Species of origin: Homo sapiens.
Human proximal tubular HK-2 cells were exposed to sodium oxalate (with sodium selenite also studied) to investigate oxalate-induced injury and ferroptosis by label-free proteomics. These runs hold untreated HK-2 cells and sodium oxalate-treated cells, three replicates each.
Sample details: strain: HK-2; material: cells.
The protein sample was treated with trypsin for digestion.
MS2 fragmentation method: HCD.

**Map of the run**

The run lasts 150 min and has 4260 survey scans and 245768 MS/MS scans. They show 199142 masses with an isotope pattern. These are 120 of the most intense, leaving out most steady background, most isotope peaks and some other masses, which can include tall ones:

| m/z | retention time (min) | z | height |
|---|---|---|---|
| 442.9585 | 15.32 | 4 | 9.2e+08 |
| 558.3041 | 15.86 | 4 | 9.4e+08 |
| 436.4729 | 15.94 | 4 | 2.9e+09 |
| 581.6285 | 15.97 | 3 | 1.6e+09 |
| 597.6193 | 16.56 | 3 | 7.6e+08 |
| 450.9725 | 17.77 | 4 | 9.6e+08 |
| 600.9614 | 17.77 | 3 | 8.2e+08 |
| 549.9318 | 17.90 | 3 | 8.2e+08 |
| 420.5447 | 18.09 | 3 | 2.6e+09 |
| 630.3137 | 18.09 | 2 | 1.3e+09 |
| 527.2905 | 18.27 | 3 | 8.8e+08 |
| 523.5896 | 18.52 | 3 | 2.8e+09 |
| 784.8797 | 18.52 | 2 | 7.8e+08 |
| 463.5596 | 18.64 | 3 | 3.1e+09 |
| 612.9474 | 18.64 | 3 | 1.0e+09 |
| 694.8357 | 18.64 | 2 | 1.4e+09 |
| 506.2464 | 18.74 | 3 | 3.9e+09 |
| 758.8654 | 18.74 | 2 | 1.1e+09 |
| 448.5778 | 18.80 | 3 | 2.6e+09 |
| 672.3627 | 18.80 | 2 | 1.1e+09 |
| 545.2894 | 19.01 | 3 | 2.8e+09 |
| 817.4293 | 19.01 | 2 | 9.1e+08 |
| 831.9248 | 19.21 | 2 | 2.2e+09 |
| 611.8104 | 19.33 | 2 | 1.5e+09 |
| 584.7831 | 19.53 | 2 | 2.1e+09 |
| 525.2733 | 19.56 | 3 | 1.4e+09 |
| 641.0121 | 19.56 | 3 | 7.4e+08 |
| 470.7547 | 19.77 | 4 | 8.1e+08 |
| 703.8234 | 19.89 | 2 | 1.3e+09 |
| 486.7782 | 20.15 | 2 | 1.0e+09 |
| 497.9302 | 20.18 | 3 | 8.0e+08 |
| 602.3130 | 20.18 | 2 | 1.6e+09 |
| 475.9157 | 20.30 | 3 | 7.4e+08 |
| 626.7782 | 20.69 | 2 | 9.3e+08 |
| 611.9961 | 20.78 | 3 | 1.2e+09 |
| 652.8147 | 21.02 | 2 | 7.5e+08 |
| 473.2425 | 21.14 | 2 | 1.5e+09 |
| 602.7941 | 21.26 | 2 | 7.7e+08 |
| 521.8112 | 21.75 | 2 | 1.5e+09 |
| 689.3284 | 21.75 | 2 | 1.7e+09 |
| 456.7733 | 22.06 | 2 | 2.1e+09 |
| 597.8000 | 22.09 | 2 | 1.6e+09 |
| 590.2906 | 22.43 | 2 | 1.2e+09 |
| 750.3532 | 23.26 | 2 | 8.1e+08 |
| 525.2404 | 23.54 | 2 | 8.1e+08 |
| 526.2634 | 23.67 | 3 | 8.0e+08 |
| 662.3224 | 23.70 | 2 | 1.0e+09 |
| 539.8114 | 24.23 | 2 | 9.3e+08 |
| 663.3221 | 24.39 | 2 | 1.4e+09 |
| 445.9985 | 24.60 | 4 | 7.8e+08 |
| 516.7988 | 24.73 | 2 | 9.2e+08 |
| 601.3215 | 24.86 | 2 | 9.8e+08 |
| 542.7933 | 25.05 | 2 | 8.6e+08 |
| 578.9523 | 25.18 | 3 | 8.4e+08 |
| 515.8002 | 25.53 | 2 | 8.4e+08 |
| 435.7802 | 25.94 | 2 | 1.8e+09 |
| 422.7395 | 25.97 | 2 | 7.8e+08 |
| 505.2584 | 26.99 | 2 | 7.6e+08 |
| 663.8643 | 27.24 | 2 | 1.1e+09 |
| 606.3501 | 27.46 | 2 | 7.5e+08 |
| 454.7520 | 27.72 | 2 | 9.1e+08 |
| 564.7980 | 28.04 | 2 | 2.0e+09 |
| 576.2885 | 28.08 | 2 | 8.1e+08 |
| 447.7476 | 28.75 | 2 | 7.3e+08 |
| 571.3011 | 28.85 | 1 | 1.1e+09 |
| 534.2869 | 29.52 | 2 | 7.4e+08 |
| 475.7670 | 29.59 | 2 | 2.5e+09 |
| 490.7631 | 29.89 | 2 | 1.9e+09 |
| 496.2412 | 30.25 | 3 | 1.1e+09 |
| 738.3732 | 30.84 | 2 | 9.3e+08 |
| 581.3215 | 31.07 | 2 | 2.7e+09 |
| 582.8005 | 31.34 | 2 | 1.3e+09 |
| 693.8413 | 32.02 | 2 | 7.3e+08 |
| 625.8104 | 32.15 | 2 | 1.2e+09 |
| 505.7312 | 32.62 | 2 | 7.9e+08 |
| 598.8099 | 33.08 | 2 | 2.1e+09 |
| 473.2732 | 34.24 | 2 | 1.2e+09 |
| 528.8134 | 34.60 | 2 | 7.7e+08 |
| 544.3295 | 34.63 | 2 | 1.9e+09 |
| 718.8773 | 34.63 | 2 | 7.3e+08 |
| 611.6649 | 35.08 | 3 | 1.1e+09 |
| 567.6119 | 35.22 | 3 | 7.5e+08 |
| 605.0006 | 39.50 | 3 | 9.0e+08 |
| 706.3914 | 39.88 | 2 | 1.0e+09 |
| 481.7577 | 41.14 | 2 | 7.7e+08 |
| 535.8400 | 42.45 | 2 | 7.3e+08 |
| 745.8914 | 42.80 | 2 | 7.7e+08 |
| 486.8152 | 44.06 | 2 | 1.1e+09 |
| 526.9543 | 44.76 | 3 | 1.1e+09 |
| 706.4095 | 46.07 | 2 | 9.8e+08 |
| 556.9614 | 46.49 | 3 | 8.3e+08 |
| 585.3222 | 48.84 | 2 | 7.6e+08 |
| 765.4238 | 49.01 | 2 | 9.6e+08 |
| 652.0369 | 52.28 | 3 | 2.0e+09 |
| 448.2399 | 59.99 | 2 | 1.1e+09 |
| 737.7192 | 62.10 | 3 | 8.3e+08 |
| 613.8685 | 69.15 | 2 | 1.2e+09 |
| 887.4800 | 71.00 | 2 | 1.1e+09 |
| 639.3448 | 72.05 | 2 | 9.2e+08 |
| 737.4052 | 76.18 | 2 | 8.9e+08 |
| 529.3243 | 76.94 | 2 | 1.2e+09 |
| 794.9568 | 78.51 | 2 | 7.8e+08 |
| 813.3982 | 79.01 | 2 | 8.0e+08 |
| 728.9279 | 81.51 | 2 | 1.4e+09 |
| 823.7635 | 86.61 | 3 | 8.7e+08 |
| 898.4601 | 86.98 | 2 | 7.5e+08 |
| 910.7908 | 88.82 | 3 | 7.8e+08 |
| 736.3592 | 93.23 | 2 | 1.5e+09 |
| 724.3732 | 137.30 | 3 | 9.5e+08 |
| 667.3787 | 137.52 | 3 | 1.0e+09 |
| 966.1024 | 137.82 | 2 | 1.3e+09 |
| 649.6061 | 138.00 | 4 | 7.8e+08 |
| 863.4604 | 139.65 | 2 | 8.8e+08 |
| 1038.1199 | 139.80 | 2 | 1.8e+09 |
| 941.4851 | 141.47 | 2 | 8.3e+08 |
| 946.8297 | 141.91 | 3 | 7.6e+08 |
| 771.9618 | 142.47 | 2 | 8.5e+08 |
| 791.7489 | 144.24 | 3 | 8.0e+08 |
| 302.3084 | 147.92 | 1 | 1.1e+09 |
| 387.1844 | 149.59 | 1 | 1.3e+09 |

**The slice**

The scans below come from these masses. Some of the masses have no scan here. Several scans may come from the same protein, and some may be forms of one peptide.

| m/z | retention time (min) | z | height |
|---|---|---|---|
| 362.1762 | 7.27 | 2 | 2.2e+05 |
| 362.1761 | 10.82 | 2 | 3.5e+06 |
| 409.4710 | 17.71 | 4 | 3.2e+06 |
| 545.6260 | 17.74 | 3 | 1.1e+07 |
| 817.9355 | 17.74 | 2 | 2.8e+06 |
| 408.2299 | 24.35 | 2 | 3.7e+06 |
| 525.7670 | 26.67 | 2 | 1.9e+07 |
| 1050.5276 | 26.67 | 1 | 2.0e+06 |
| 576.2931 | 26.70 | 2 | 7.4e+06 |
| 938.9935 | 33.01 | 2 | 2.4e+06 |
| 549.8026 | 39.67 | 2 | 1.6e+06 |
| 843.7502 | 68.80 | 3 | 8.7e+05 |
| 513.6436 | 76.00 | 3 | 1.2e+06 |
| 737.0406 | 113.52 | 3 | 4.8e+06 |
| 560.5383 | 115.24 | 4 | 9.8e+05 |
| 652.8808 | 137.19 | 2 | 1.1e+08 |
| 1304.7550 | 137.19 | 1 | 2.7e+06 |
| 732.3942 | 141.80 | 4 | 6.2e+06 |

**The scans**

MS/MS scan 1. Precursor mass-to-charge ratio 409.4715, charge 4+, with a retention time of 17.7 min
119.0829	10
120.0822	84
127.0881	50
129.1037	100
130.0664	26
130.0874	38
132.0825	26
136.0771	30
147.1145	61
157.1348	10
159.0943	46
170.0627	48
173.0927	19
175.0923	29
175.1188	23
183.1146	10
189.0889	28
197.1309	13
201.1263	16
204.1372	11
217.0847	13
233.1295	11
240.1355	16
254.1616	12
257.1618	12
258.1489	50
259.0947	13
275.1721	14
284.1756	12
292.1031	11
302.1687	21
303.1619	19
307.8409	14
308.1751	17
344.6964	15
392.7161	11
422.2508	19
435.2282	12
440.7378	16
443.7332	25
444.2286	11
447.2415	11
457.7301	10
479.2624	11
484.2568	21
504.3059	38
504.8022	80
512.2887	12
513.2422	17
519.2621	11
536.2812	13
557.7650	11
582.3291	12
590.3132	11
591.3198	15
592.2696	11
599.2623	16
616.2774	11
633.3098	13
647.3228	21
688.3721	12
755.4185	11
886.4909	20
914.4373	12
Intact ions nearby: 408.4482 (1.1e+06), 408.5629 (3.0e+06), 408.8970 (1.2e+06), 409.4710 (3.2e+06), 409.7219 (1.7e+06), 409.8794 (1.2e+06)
Rank 1: KKELEEEVNNFQK (prob. 90%)
Marked peaks: 120.0822 is immonium F | 129.1037 is b2(2+) | 130.0874 is y1-NH3 | 147.1145 is y1 | 257.1618 is y2-H2O | 258.1489 is y2-NH3 | 275.1721 is y2 | 422.2508 is y3 | 435.2282 is b7-NH3(2+) | 443.7332 is b7(2+) | 484.2568 is b8-H2O(2+) | 519.2621 is y4-NH3 | 536.2812 is y4 | 633.3098 is y5-NH3

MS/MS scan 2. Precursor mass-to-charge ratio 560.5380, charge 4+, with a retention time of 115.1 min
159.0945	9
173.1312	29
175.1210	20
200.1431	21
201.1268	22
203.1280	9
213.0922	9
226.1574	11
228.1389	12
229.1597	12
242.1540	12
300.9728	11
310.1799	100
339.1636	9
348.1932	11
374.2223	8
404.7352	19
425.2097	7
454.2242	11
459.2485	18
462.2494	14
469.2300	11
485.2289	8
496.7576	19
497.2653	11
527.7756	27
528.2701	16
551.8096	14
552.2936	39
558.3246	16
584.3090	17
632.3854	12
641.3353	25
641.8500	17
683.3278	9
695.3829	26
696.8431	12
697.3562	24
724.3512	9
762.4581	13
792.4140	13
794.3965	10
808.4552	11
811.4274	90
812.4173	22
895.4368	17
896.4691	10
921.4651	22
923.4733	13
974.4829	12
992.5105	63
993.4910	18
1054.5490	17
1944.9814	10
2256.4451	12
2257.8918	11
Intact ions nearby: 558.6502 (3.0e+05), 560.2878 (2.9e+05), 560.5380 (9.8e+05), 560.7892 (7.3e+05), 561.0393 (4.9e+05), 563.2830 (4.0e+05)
Rank 1: ETLQENLENLMDIHVFHR with an M+1 precursor (prob. 98%)
Marked peaks: 175.1210 is y1 | 213.0922 is b2-H2O | 348.1932 is y5(2+) | 404.7352 is y6(2+) | 454.2242 is b4-H2O | 459.2485 is y3 | 462.2494 is y7(2+) | 527.7756 is y8(2+) | 558.3246 is y4 | 584.3090 is y9(2+) | 641.3353 is y10(2+) | 695.3829 is y5 | 696.8431 is y11-H2O(2+) | 697.3562 is y11-NH3(2+) | 808.4552 is y6 | 923.4733 is y7 | 1054.5490 is y8

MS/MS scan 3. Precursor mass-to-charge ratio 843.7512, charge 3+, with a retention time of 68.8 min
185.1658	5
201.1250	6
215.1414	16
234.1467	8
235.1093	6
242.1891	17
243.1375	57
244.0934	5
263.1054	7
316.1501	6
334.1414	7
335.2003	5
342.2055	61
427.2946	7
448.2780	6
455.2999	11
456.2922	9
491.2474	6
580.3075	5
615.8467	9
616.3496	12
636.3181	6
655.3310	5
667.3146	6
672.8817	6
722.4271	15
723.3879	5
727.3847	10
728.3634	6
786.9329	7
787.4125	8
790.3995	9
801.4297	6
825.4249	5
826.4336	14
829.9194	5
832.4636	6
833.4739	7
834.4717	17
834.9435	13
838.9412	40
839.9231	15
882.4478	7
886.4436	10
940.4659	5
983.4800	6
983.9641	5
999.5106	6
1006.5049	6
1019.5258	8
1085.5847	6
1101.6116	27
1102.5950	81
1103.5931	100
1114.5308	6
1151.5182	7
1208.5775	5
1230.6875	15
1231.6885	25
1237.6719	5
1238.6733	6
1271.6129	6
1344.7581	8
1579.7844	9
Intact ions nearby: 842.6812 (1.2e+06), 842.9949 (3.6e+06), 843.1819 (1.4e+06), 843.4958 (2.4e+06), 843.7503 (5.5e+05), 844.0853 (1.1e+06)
Rank 1: LEASYSDSPPGEEDLLVHVAEGSK (prob. 90%)
Marked peaks: 215.1414 is a2 | 234.1467 is y2 | 243.1375 is b2 | 342.2055 is internal DLL | 491.2474 is y5 | 727.3847 is y7 | 790.3995 is y15(2+) | 826.4336 is y8 | 829.9194 is y16-H2O(2+) | 838.9412 is y16(2+) | 882.4478 is y17(2+) | 983.4800 is y19(2+) | 1208.5775 is y23(2+) | 1579.7844 is y15

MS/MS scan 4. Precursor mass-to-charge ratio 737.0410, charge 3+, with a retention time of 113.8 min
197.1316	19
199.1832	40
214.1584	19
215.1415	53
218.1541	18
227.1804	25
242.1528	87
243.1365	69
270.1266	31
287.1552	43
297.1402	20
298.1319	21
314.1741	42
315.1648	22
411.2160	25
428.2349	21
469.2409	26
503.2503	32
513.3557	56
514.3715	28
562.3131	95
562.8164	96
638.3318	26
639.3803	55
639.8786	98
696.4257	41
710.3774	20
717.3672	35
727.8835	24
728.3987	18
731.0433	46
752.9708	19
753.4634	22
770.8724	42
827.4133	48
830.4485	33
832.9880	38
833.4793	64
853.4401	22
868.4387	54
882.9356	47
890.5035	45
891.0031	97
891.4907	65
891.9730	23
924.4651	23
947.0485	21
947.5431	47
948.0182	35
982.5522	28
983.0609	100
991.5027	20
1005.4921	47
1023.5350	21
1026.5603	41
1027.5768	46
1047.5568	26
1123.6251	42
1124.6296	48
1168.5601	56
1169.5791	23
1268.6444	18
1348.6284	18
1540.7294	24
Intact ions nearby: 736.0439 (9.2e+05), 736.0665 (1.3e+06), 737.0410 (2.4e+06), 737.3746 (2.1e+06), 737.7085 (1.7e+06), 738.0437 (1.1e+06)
Rank 1: QWIQISDAVYHMVYEQAK (prob. 90%)
Marked peaks: 218.1541 is y2 | 287.1552 is a2 | 297.1402 is b2-H2O | 428.2349 is b3 | 503.2503 is y8(2+) | 638.3318 is y5 | 731.0433 is p-H2O(3+) | 770.8724 is y13(2+) | 827.4133 is y14(2+) | 853.4401 is b7-H2O | 868.4387 is y7 | 882.9356 is y15-NH3(2+) | 924.4651 is b8-H2O | 1005.4921 is y8 | 1023.5350 is b9-H2O | 1168.5601 is y9 | 1540.7294 is y13

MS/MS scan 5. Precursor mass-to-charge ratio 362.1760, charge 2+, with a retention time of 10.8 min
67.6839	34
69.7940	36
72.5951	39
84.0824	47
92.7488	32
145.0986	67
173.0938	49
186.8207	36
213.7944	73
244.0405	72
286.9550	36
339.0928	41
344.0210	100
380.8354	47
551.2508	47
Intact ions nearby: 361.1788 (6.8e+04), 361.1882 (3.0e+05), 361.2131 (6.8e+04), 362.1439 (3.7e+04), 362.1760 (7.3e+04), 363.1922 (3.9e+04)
Rank 1: ATGMSEK (prob. 60%)
Marked peaks: 145.0986 is a2 | 173.0938 is b2 | 551.2508 is y5

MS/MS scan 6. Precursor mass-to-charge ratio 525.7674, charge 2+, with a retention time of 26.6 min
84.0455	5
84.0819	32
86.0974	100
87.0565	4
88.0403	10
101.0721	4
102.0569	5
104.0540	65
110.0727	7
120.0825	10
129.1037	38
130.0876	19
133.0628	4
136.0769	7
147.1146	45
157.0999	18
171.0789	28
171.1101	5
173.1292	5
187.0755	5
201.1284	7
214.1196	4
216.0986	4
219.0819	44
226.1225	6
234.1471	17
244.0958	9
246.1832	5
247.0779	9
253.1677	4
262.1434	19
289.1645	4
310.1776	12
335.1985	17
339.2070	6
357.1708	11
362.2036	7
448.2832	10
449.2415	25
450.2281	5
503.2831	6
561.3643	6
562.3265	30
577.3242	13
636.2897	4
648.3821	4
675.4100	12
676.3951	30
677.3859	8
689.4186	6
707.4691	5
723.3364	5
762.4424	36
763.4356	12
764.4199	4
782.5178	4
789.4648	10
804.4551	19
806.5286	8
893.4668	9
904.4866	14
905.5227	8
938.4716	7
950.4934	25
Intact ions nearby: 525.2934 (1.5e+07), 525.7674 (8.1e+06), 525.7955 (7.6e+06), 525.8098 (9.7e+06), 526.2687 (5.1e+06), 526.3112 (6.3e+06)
Rank 1: DMDQIITSK (prob. 99%)
Marked peaks: 84.0455 is immonium Q-NH3 | 84.0819 is immonium K-NH3 | 86.0974 is immonium L/I | 88.0403 is a1 | 101.0721 is immonium Q | 104.0540 is immonium M | 129.1037 is y1-H2O | 130.0876 is y1-NH3 | 147.1146 is y1 | 219.0819 is a2 | 234.1471 is y2 | 247.0779 is b2 | 335.1985 is y3 | 448.2832 is y4 | 561.3643 is y5 | 689.4186 is y6 | 804.4551 is y7

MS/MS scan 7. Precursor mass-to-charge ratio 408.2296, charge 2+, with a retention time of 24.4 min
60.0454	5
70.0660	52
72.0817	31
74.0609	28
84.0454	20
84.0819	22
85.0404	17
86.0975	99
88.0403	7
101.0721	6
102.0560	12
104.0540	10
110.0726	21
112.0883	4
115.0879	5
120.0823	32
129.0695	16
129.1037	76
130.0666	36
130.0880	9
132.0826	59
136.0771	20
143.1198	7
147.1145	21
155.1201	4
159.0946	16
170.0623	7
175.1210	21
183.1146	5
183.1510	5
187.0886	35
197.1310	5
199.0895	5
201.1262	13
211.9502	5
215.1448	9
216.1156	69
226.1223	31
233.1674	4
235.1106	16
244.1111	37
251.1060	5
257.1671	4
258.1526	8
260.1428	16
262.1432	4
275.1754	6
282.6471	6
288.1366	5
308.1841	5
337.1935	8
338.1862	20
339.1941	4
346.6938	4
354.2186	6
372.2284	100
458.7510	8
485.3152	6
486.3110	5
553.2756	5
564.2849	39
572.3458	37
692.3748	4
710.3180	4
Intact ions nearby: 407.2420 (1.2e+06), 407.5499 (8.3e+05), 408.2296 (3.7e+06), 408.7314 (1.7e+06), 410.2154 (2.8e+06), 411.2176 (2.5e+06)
Rank 1: GWSLPQK (prob. 99%)
Marked peaks: 60.0454 is immonium S | 70.0660 is immonium P | 84.0454 is immonium Q-NH3 | 84.0819 is immonium K-NH3 | 86.0975 is immonium L/I | 101.0721 is immonium Q | 129.1037 is y1-H2O | 130.0880 is y1-NH3 | 147.1145 is y1 | 159.0946 is immonium W | 216.1156 is a2 | 244.1111 is b2 | 275.1754 is y2 | 354.2186 is y3-H2O | 372.2284 is y3 | 485.3152 is y4 | 572.3458 is y5

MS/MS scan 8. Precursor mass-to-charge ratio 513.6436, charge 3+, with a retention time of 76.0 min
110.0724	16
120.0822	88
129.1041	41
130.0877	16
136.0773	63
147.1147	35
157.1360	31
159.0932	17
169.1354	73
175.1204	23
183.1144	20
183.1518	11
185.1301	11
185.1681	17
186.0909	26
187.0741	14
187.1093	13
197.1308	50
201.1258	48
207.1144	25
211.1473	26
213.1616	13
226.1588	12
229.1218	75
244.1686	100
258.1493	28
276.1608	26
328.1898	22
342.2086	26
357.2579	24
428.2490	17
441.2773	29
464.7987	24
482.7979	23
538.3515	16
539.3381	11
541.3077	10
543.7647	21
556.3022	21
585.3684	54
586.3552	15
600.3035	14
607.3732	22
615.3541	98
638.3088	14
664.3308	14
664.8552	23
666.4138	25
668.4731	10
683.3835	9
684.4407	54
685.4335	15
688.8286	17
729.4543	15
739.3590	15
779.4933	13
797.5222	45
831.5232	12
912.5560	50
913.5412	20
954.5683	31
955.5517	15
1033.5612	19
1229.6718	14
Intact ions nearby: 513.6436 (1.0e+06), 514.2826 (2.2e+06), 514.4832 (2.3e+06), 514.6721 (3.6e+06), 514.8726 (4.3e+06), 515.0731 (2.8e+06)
Rank 1: LPVPVYLRPLDEK (prob. 70%)
Marked peaks: 129.1041 is y1-H2O | 130.0877 is y1-NH3 | 136.0773 is immonium Y | 147.1147 is y1 | 183.1518 is a2 | 211.1473 is b2 | 258.1493 is y2-H2O | 276.1608 is y2 | 615.3541 is y10(2+) | 1033.5612 is y8 | 1229.6718 is y10

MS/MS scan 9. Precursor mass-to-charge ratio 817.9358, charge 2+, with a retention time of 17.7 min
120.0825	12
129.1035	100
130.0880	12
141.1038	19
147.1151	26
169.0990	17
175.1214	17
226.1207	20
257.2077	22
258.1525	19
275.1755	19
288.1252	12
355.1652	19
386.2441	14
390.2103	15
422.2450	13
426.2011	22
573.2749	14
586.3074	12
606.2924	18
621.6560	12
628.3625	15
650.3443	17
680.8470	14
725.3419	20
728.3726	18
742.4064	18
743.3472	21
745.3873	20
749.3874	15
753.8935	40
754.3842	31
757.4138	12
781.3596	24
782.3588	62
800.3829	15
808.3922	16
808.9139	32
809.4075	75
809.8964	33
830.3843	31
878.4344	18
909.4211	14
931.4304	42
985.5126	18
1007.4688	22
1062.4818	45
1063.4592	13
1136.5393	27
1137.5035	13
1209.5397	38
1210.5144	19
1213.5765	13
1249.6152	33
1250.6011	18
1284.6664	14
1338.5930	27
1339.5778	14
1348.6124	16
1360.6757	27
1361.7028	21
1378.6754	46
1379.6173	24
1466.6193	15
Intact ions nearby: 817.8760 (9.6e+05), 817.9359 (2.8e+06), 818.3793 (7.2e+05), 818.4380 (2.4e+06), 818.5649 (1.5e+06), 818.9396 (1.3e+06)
The same neutral mass as scan 1, in a different charge state and at about the same time. Recurring here: scan 1's y1, y2 and y3.
Rank 1: KKELEEEVNNFQK (prob. 99%)
Marked peaks: 120.0825 is immonium F | 129.1035 is y1-H2O | 130.0880 is y1-NH3 | 147.1151 is y1 | 275.1755 is y2 | 386.2441 is b3 | 422.2450 is y3 | 628.3625 is b5 | 680.8470 is b11(2+) | 749.3874 is y6 | 753.8935 is y12(2+) | 757.4138 is b6 | 808.9139 is p-H2O(2+) | 809.4075 is p-NH3(2+) | 878.4344 is y7 | 985.5126 is b8 | 1007.4688 is y8 | 1136.5393 is y9 | 1249.6152 is y10 | 1360.6757 is b11 | 1378.6754 is y11

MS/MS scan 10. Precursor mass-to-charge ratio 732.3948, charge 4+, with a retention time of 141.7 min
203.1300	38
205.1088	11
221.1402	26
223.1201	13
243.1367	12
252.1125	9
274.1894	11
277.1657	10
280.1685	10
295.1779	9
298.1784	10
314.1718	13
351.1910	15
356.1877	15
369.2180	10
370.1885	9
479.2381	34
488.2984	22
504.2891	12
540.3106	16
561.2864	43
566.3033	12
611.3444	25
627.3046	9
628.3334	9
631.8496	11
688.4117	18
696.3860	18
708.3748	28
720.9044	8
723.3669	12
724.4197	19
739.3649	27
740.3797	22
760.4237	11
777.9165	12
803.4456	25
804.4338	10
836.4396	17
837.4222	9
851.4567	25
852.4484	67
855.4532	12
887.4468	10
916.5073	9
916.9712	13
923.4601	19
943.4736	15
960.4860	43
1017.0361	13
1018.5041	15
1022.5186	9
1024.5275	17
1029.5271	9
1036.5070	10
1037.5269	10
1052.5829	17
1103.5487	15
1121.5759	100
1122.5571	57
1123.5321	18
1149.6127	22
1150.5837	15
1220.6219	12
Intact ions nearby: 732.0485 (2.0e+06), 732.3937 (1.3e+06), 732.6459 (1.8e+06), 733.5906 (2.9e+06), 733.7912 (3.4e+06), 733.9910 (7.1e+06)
Rank 1: NHVQPYIPSILEALMVPTSQGFTEVR (prob. 99%)
Marked peaks: 243.1367 is internal LE | 252.1125 is b2 | 274.1894 is y2 | 280.1685 is internal IPS-H2O | 298.1784 is internal IPS | 314.1718 is internal LEA | 370.1885 is b6(2+) | 479.2381 is b4 | 504.2891 is y4 | 540.3106 is internal PSILE | 561.2864 is y10(2+) | 566.3033 is b10-H2O(2+) | 611.3444 is internal PSILEA | 631.8496 is b11(2+) | 696.3860 is b12(2+) | 708.3748 is y6 | 723.3669 is b13-NH3(2+) | 739.3649 is b6 | 836.4396 is y7 | 852.4484 is b7 | 923.4601 is y8 | 1018.5041 is b9-H2O | 1024.5275 is y9 | 1029.5271 is y19-NH3(2+) | 1036.5070 is b9 | 1037.5269 is b19-NH3(2+) | 1103.5487 is y10-H2O | 1121.5759 is y10 | 1149.6127 is b10 | 1220.6219 is y11

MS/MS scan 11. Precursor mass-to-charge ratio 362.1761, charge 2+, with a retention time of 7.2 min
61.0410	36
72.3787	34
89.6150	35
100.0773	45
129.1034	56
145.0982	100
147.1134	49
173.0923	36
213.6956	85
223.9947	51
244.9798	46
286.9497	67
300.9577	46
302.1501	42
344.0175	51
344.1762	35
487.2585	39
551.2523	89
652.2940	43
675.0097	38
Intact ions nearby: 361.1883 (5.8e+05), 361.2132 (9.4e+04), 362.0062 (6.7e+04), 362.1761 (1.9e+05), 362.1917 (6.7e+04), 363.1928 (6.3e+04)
Rank 1: ATGMSEK (prob. 85%)
Marked peaks: 129.1034 is y1-H2O | 145.0982 is a2 | 147.1134 is y1 | 173.0923 is b2 | 551.2523 is y5 | 652.2940 is y6

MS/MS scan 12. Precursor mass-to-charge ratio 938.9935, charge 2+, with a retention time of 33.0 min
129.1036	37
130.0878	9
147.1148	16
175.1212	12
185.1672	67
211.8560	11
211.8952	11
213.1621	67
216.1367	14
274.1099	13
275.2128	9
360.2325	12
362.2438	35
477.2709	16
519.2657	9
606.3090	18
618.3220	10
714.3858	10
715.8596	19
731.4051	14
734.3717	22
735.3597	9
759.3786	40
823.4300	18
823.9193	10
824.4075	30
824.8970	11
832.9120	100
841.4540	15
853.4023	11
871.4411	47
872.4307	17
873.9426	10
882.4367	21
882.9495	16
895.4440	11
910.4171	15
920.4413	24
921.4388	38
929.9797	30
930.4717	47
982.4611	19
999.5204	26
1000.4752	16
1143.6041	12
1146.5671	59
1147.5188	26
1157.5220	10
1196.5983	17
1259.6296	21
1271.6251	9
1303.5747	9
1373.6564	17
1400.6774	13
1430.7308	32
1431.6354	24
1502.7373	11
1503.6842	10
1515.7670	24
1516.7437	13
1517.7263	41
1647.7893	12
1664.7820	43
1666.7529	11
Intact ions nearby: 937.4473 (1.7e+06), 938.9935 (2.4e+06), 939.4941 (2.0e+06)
Rank 1: IVFSGNLFQHQEDSKK (prob. 99%)
Marked peaks: 129.1036 is y1-H2O | 130.0878 is y1-NH3 | 147.1148 is y1 | 185.1672 is a2 | 213.1621 is b2 | 216.1367 is internal SK | 275.2128 is y2 | 360.2325 is b3 | 362.2438 is y3 | 477.2709 is y4 | 606.3090 is y5 | 618.3220 is b6 | 714.3858 is b7-NH3 | 715.8596 is y12(2+) | 731.4051 is b7 | 734.3717 is y6 | 759.3786 is y13(2+) | 823.9193 is y14-H2O(2+) | 824.4075 is y14-NH3(2+) | 832.9120 is y14(2+) | 853.4023 is y7-H2O | 871.4411 is y7 | 873.9426 is y15-NH3(2+) | 882.4367 is y15(2+) | 929.9797 is p-H2O(2+) | 930.4717 is p-NH3(2+) | 982.4611 is y8-NH3 | 1143.6041 is b10 | 1146.5671 is y9 | 1259.6296 is y10 | 1373.6564 is y11 | 1400.6774 is b12 | 1430.7308 is y12 | 1517.7263 is y13 | 1647.7893 is y14-NH3 | 1664.7820 is y14

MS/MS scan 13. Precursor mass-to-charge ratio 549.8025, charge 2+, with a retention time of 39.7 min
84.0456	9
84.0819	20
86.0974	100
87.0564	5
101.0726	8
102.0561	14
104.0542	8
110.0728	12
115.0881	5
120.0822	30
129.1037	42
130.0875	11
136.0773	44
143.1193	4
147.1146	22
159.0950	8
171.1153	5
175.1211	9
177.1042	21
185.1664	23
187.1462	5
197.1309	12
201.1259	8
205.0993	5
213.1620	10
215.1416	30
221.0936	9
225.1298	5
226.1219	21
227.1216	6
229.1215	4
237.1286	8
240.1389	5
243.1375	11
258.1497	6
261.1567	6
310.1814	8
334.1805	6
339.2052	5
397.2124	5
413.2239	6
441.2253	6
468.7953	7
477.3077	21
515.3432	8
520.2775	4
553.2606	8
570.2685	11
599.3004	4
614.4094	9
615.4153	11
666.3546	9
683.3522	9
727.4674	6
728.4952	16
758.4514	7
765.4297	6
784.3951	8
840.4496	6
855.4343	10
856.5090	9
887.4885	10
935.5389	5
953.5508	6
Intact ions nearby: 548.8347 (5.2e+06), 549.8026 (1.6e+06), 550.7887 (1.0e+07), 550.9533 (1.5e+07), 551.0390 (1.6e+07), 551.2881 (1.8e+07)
Rank 1: YGLVLYENK (prob. 85%)
Marked peaks: 84.0456 is immonium E-H2O | 84.0819 is immonium K-NH3 | 86.0974 is immonium L/I | 87.0564 is immonium N | 102.0561 is immonium E | 129.1037 is y1-H2O | 130.0875 is y1-NH3 | 136.0773 is immonium Y | 147.1146 is y1 | 221.0936 is b2 | 261.1567 is y2 | 334.1805 is b3 | 553.2606 is y4 | 666.3546 is y5 | 765.4297 is y6 | 935.5389 is y8

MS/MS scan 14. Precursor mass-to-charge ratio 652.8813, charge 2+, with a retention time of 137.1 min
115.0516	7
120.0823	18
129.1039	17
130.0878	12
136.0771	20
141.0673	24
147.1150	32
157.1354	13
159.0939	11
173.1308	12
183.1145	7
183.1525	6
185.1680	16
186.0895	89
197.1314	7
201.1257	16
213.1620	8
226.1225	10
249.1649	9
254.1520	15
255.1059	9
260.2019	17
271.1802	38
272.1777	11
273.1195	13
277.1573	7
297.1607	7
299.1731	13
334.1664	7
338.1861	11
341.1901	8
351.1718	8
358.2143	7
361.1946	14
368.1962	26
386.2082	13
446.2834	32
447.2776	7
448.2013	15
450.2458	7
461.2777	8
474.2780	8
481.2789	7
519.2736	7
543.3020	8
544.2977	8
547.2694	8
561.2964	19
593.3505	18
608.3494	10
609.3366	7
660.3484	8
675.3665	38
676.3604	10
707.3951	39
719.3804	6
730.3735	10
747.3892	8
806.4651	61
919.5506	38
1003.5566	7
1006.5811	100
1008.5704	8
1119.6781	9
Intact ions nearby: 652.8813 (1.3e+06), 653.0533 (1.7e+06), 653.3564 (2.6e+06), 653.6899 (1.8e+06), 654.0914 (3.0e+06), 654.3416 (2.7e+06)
Rank 1: QGLSIFSALAAAR (prob. 90%)
Marked peaks: 120.0823 is immonium F | 186.0895 is b2 | 271.1802 is a3 | 299.1731 is b3 | 358.2143 is a4 | 368.1962 is b4-H2O | 386.2082 is b4 | 481.2789 is b5-H2O | 806.4651 is y8 | 919.5506 is y9 | 1006.5811 is y10 | 1119.6781 is y11

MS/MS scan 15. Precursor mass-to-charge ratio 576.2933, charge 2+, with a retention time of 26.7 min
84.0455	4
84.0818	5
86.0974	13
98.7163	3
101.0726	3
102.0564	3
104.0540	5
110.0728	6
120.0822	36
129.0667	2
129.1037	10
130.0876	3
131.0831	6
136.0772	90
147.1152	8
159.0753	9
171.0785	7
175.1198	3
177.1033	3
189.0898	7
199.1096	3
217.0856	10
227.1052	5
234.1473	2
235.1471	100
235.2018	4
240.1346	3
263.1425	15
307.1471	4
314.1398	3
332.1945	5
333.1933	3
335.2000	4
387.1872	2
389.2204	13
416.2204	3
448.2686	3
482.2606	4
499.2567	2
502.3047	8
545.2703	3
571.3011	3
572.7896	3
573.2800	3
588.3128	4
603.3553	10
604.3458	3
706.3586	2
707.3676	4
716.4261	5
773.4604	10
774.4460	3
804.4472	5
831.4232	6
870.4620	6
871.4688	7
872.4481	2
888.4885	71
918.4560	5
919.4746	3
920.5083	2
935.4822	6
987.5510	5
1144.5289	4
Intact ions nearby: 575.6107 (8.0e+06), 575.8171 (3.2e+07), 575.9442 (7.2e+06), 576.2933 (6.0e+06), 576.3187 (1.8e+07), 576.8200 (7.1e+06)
Relative to scan 6, this peptide measures about 101.05 Da heavier. The two peak together, so the shorter may have broken off the longer in the ion source. Recurring here: scan 6's y1, y2, y3 and y7.
Rank 1: TDMDQIITSK (prob. 90%)
Marked peaks: 84.0455 is immonium Q-NH3 | 84.0818 is immonium K-NH3 | 86.0974 is immonium L/I | 101.0726 is immonium Q | 104.0540 is immonium M | 129.1037 is y1-H2O | 130.0876 is y1-NH3 | 147.1152 is y1 | 189.0898 is a2 | 217.0856 is b2 | 234.1473 is y2 | 335.2000 is y3 | 448.2686 is y4 | 804.4472 is y7 | 918.4560 is y8-NH3 | 935.4822 is y8

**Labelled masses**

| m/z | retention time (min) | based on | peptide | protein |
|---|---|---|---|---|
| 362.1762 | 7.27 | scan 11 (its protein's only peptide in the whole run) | ATGMSEK | LRP4 (rests on one peptide) |
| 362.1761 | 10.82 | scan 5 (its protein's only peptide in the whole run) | ATGMSEK (uncertain) | LRP4, if the peptide is right (rests on one peptide) |
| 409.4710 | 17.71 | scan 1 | KKELEEEVNNFQK | SEPTIN11 |
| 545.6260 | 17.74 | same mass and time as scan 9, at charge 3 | KKELEEEVNNFQK | SEPTIN11 |
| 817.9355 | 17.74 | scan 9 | KKELEEEVNNFQK | SEPTIN11 |
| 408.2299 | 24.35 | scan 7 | GWSLPQK | SPAG9 |
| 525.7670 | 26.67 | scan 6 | DMDQIITSK | NIBAN2 |
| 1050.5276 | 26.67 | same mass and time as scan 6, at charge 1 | DMDQIITSK | NIBAN2 |
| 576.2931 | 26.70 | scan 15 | TDMDQIITSK | NIBAN2 |
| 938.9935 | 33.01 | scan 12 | IVFSGNLFQHQEDSKK | NIBAN2 |
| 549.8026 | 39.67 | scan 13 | YGLVLYENK | NIBAN2 |
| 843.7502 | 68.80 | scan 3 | LEASYSDSPPGEEDLLVHVAEGSK | ATG9A |
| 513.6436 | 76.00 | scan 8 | LPVPVYLRPLDEK (uncertain) | SPAG9, if the peptide is right |
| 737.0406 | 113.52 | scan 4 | QWIQISDAVYHMVYEQAK | NIBAN2 |
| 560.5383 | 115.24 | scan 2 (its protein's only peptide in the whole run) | ETLQENLENLMDIHVFHR with an M+1 precursor | LRP4 (rests on one peptide) |
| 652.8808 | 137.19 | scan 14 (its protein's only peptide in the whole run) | QGLSIFSALAAAR | TAS1R3 (rests on one peptide) |
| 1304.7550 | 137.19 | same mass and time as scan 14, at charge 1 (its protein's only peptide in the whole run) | QGLSIFSALAAAR | TAS1R3 (rests on one peptide) |
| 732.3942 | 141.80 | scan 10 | NHVQPYIPSILEALMVPTSQGFTEVR | NIBAN2 |

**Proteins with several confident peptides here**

- Scans 2 and 11: 2 peptides of Low-density lipoprotein receptor-related protein 4 (LRP4, O75096). These scans cover residues 980-997 and 1661-1667 of its 1905 residues. Scan 5 may belong here too.
- Scans 4, 6, 10, 12, 13 and 15: 6 peptides of Protein Niban 2 (NIBAN2, Q96TA1). These scans cover residues 69-84, 96-104, 267-284, 307-316 and 337-362 of its 746 residues.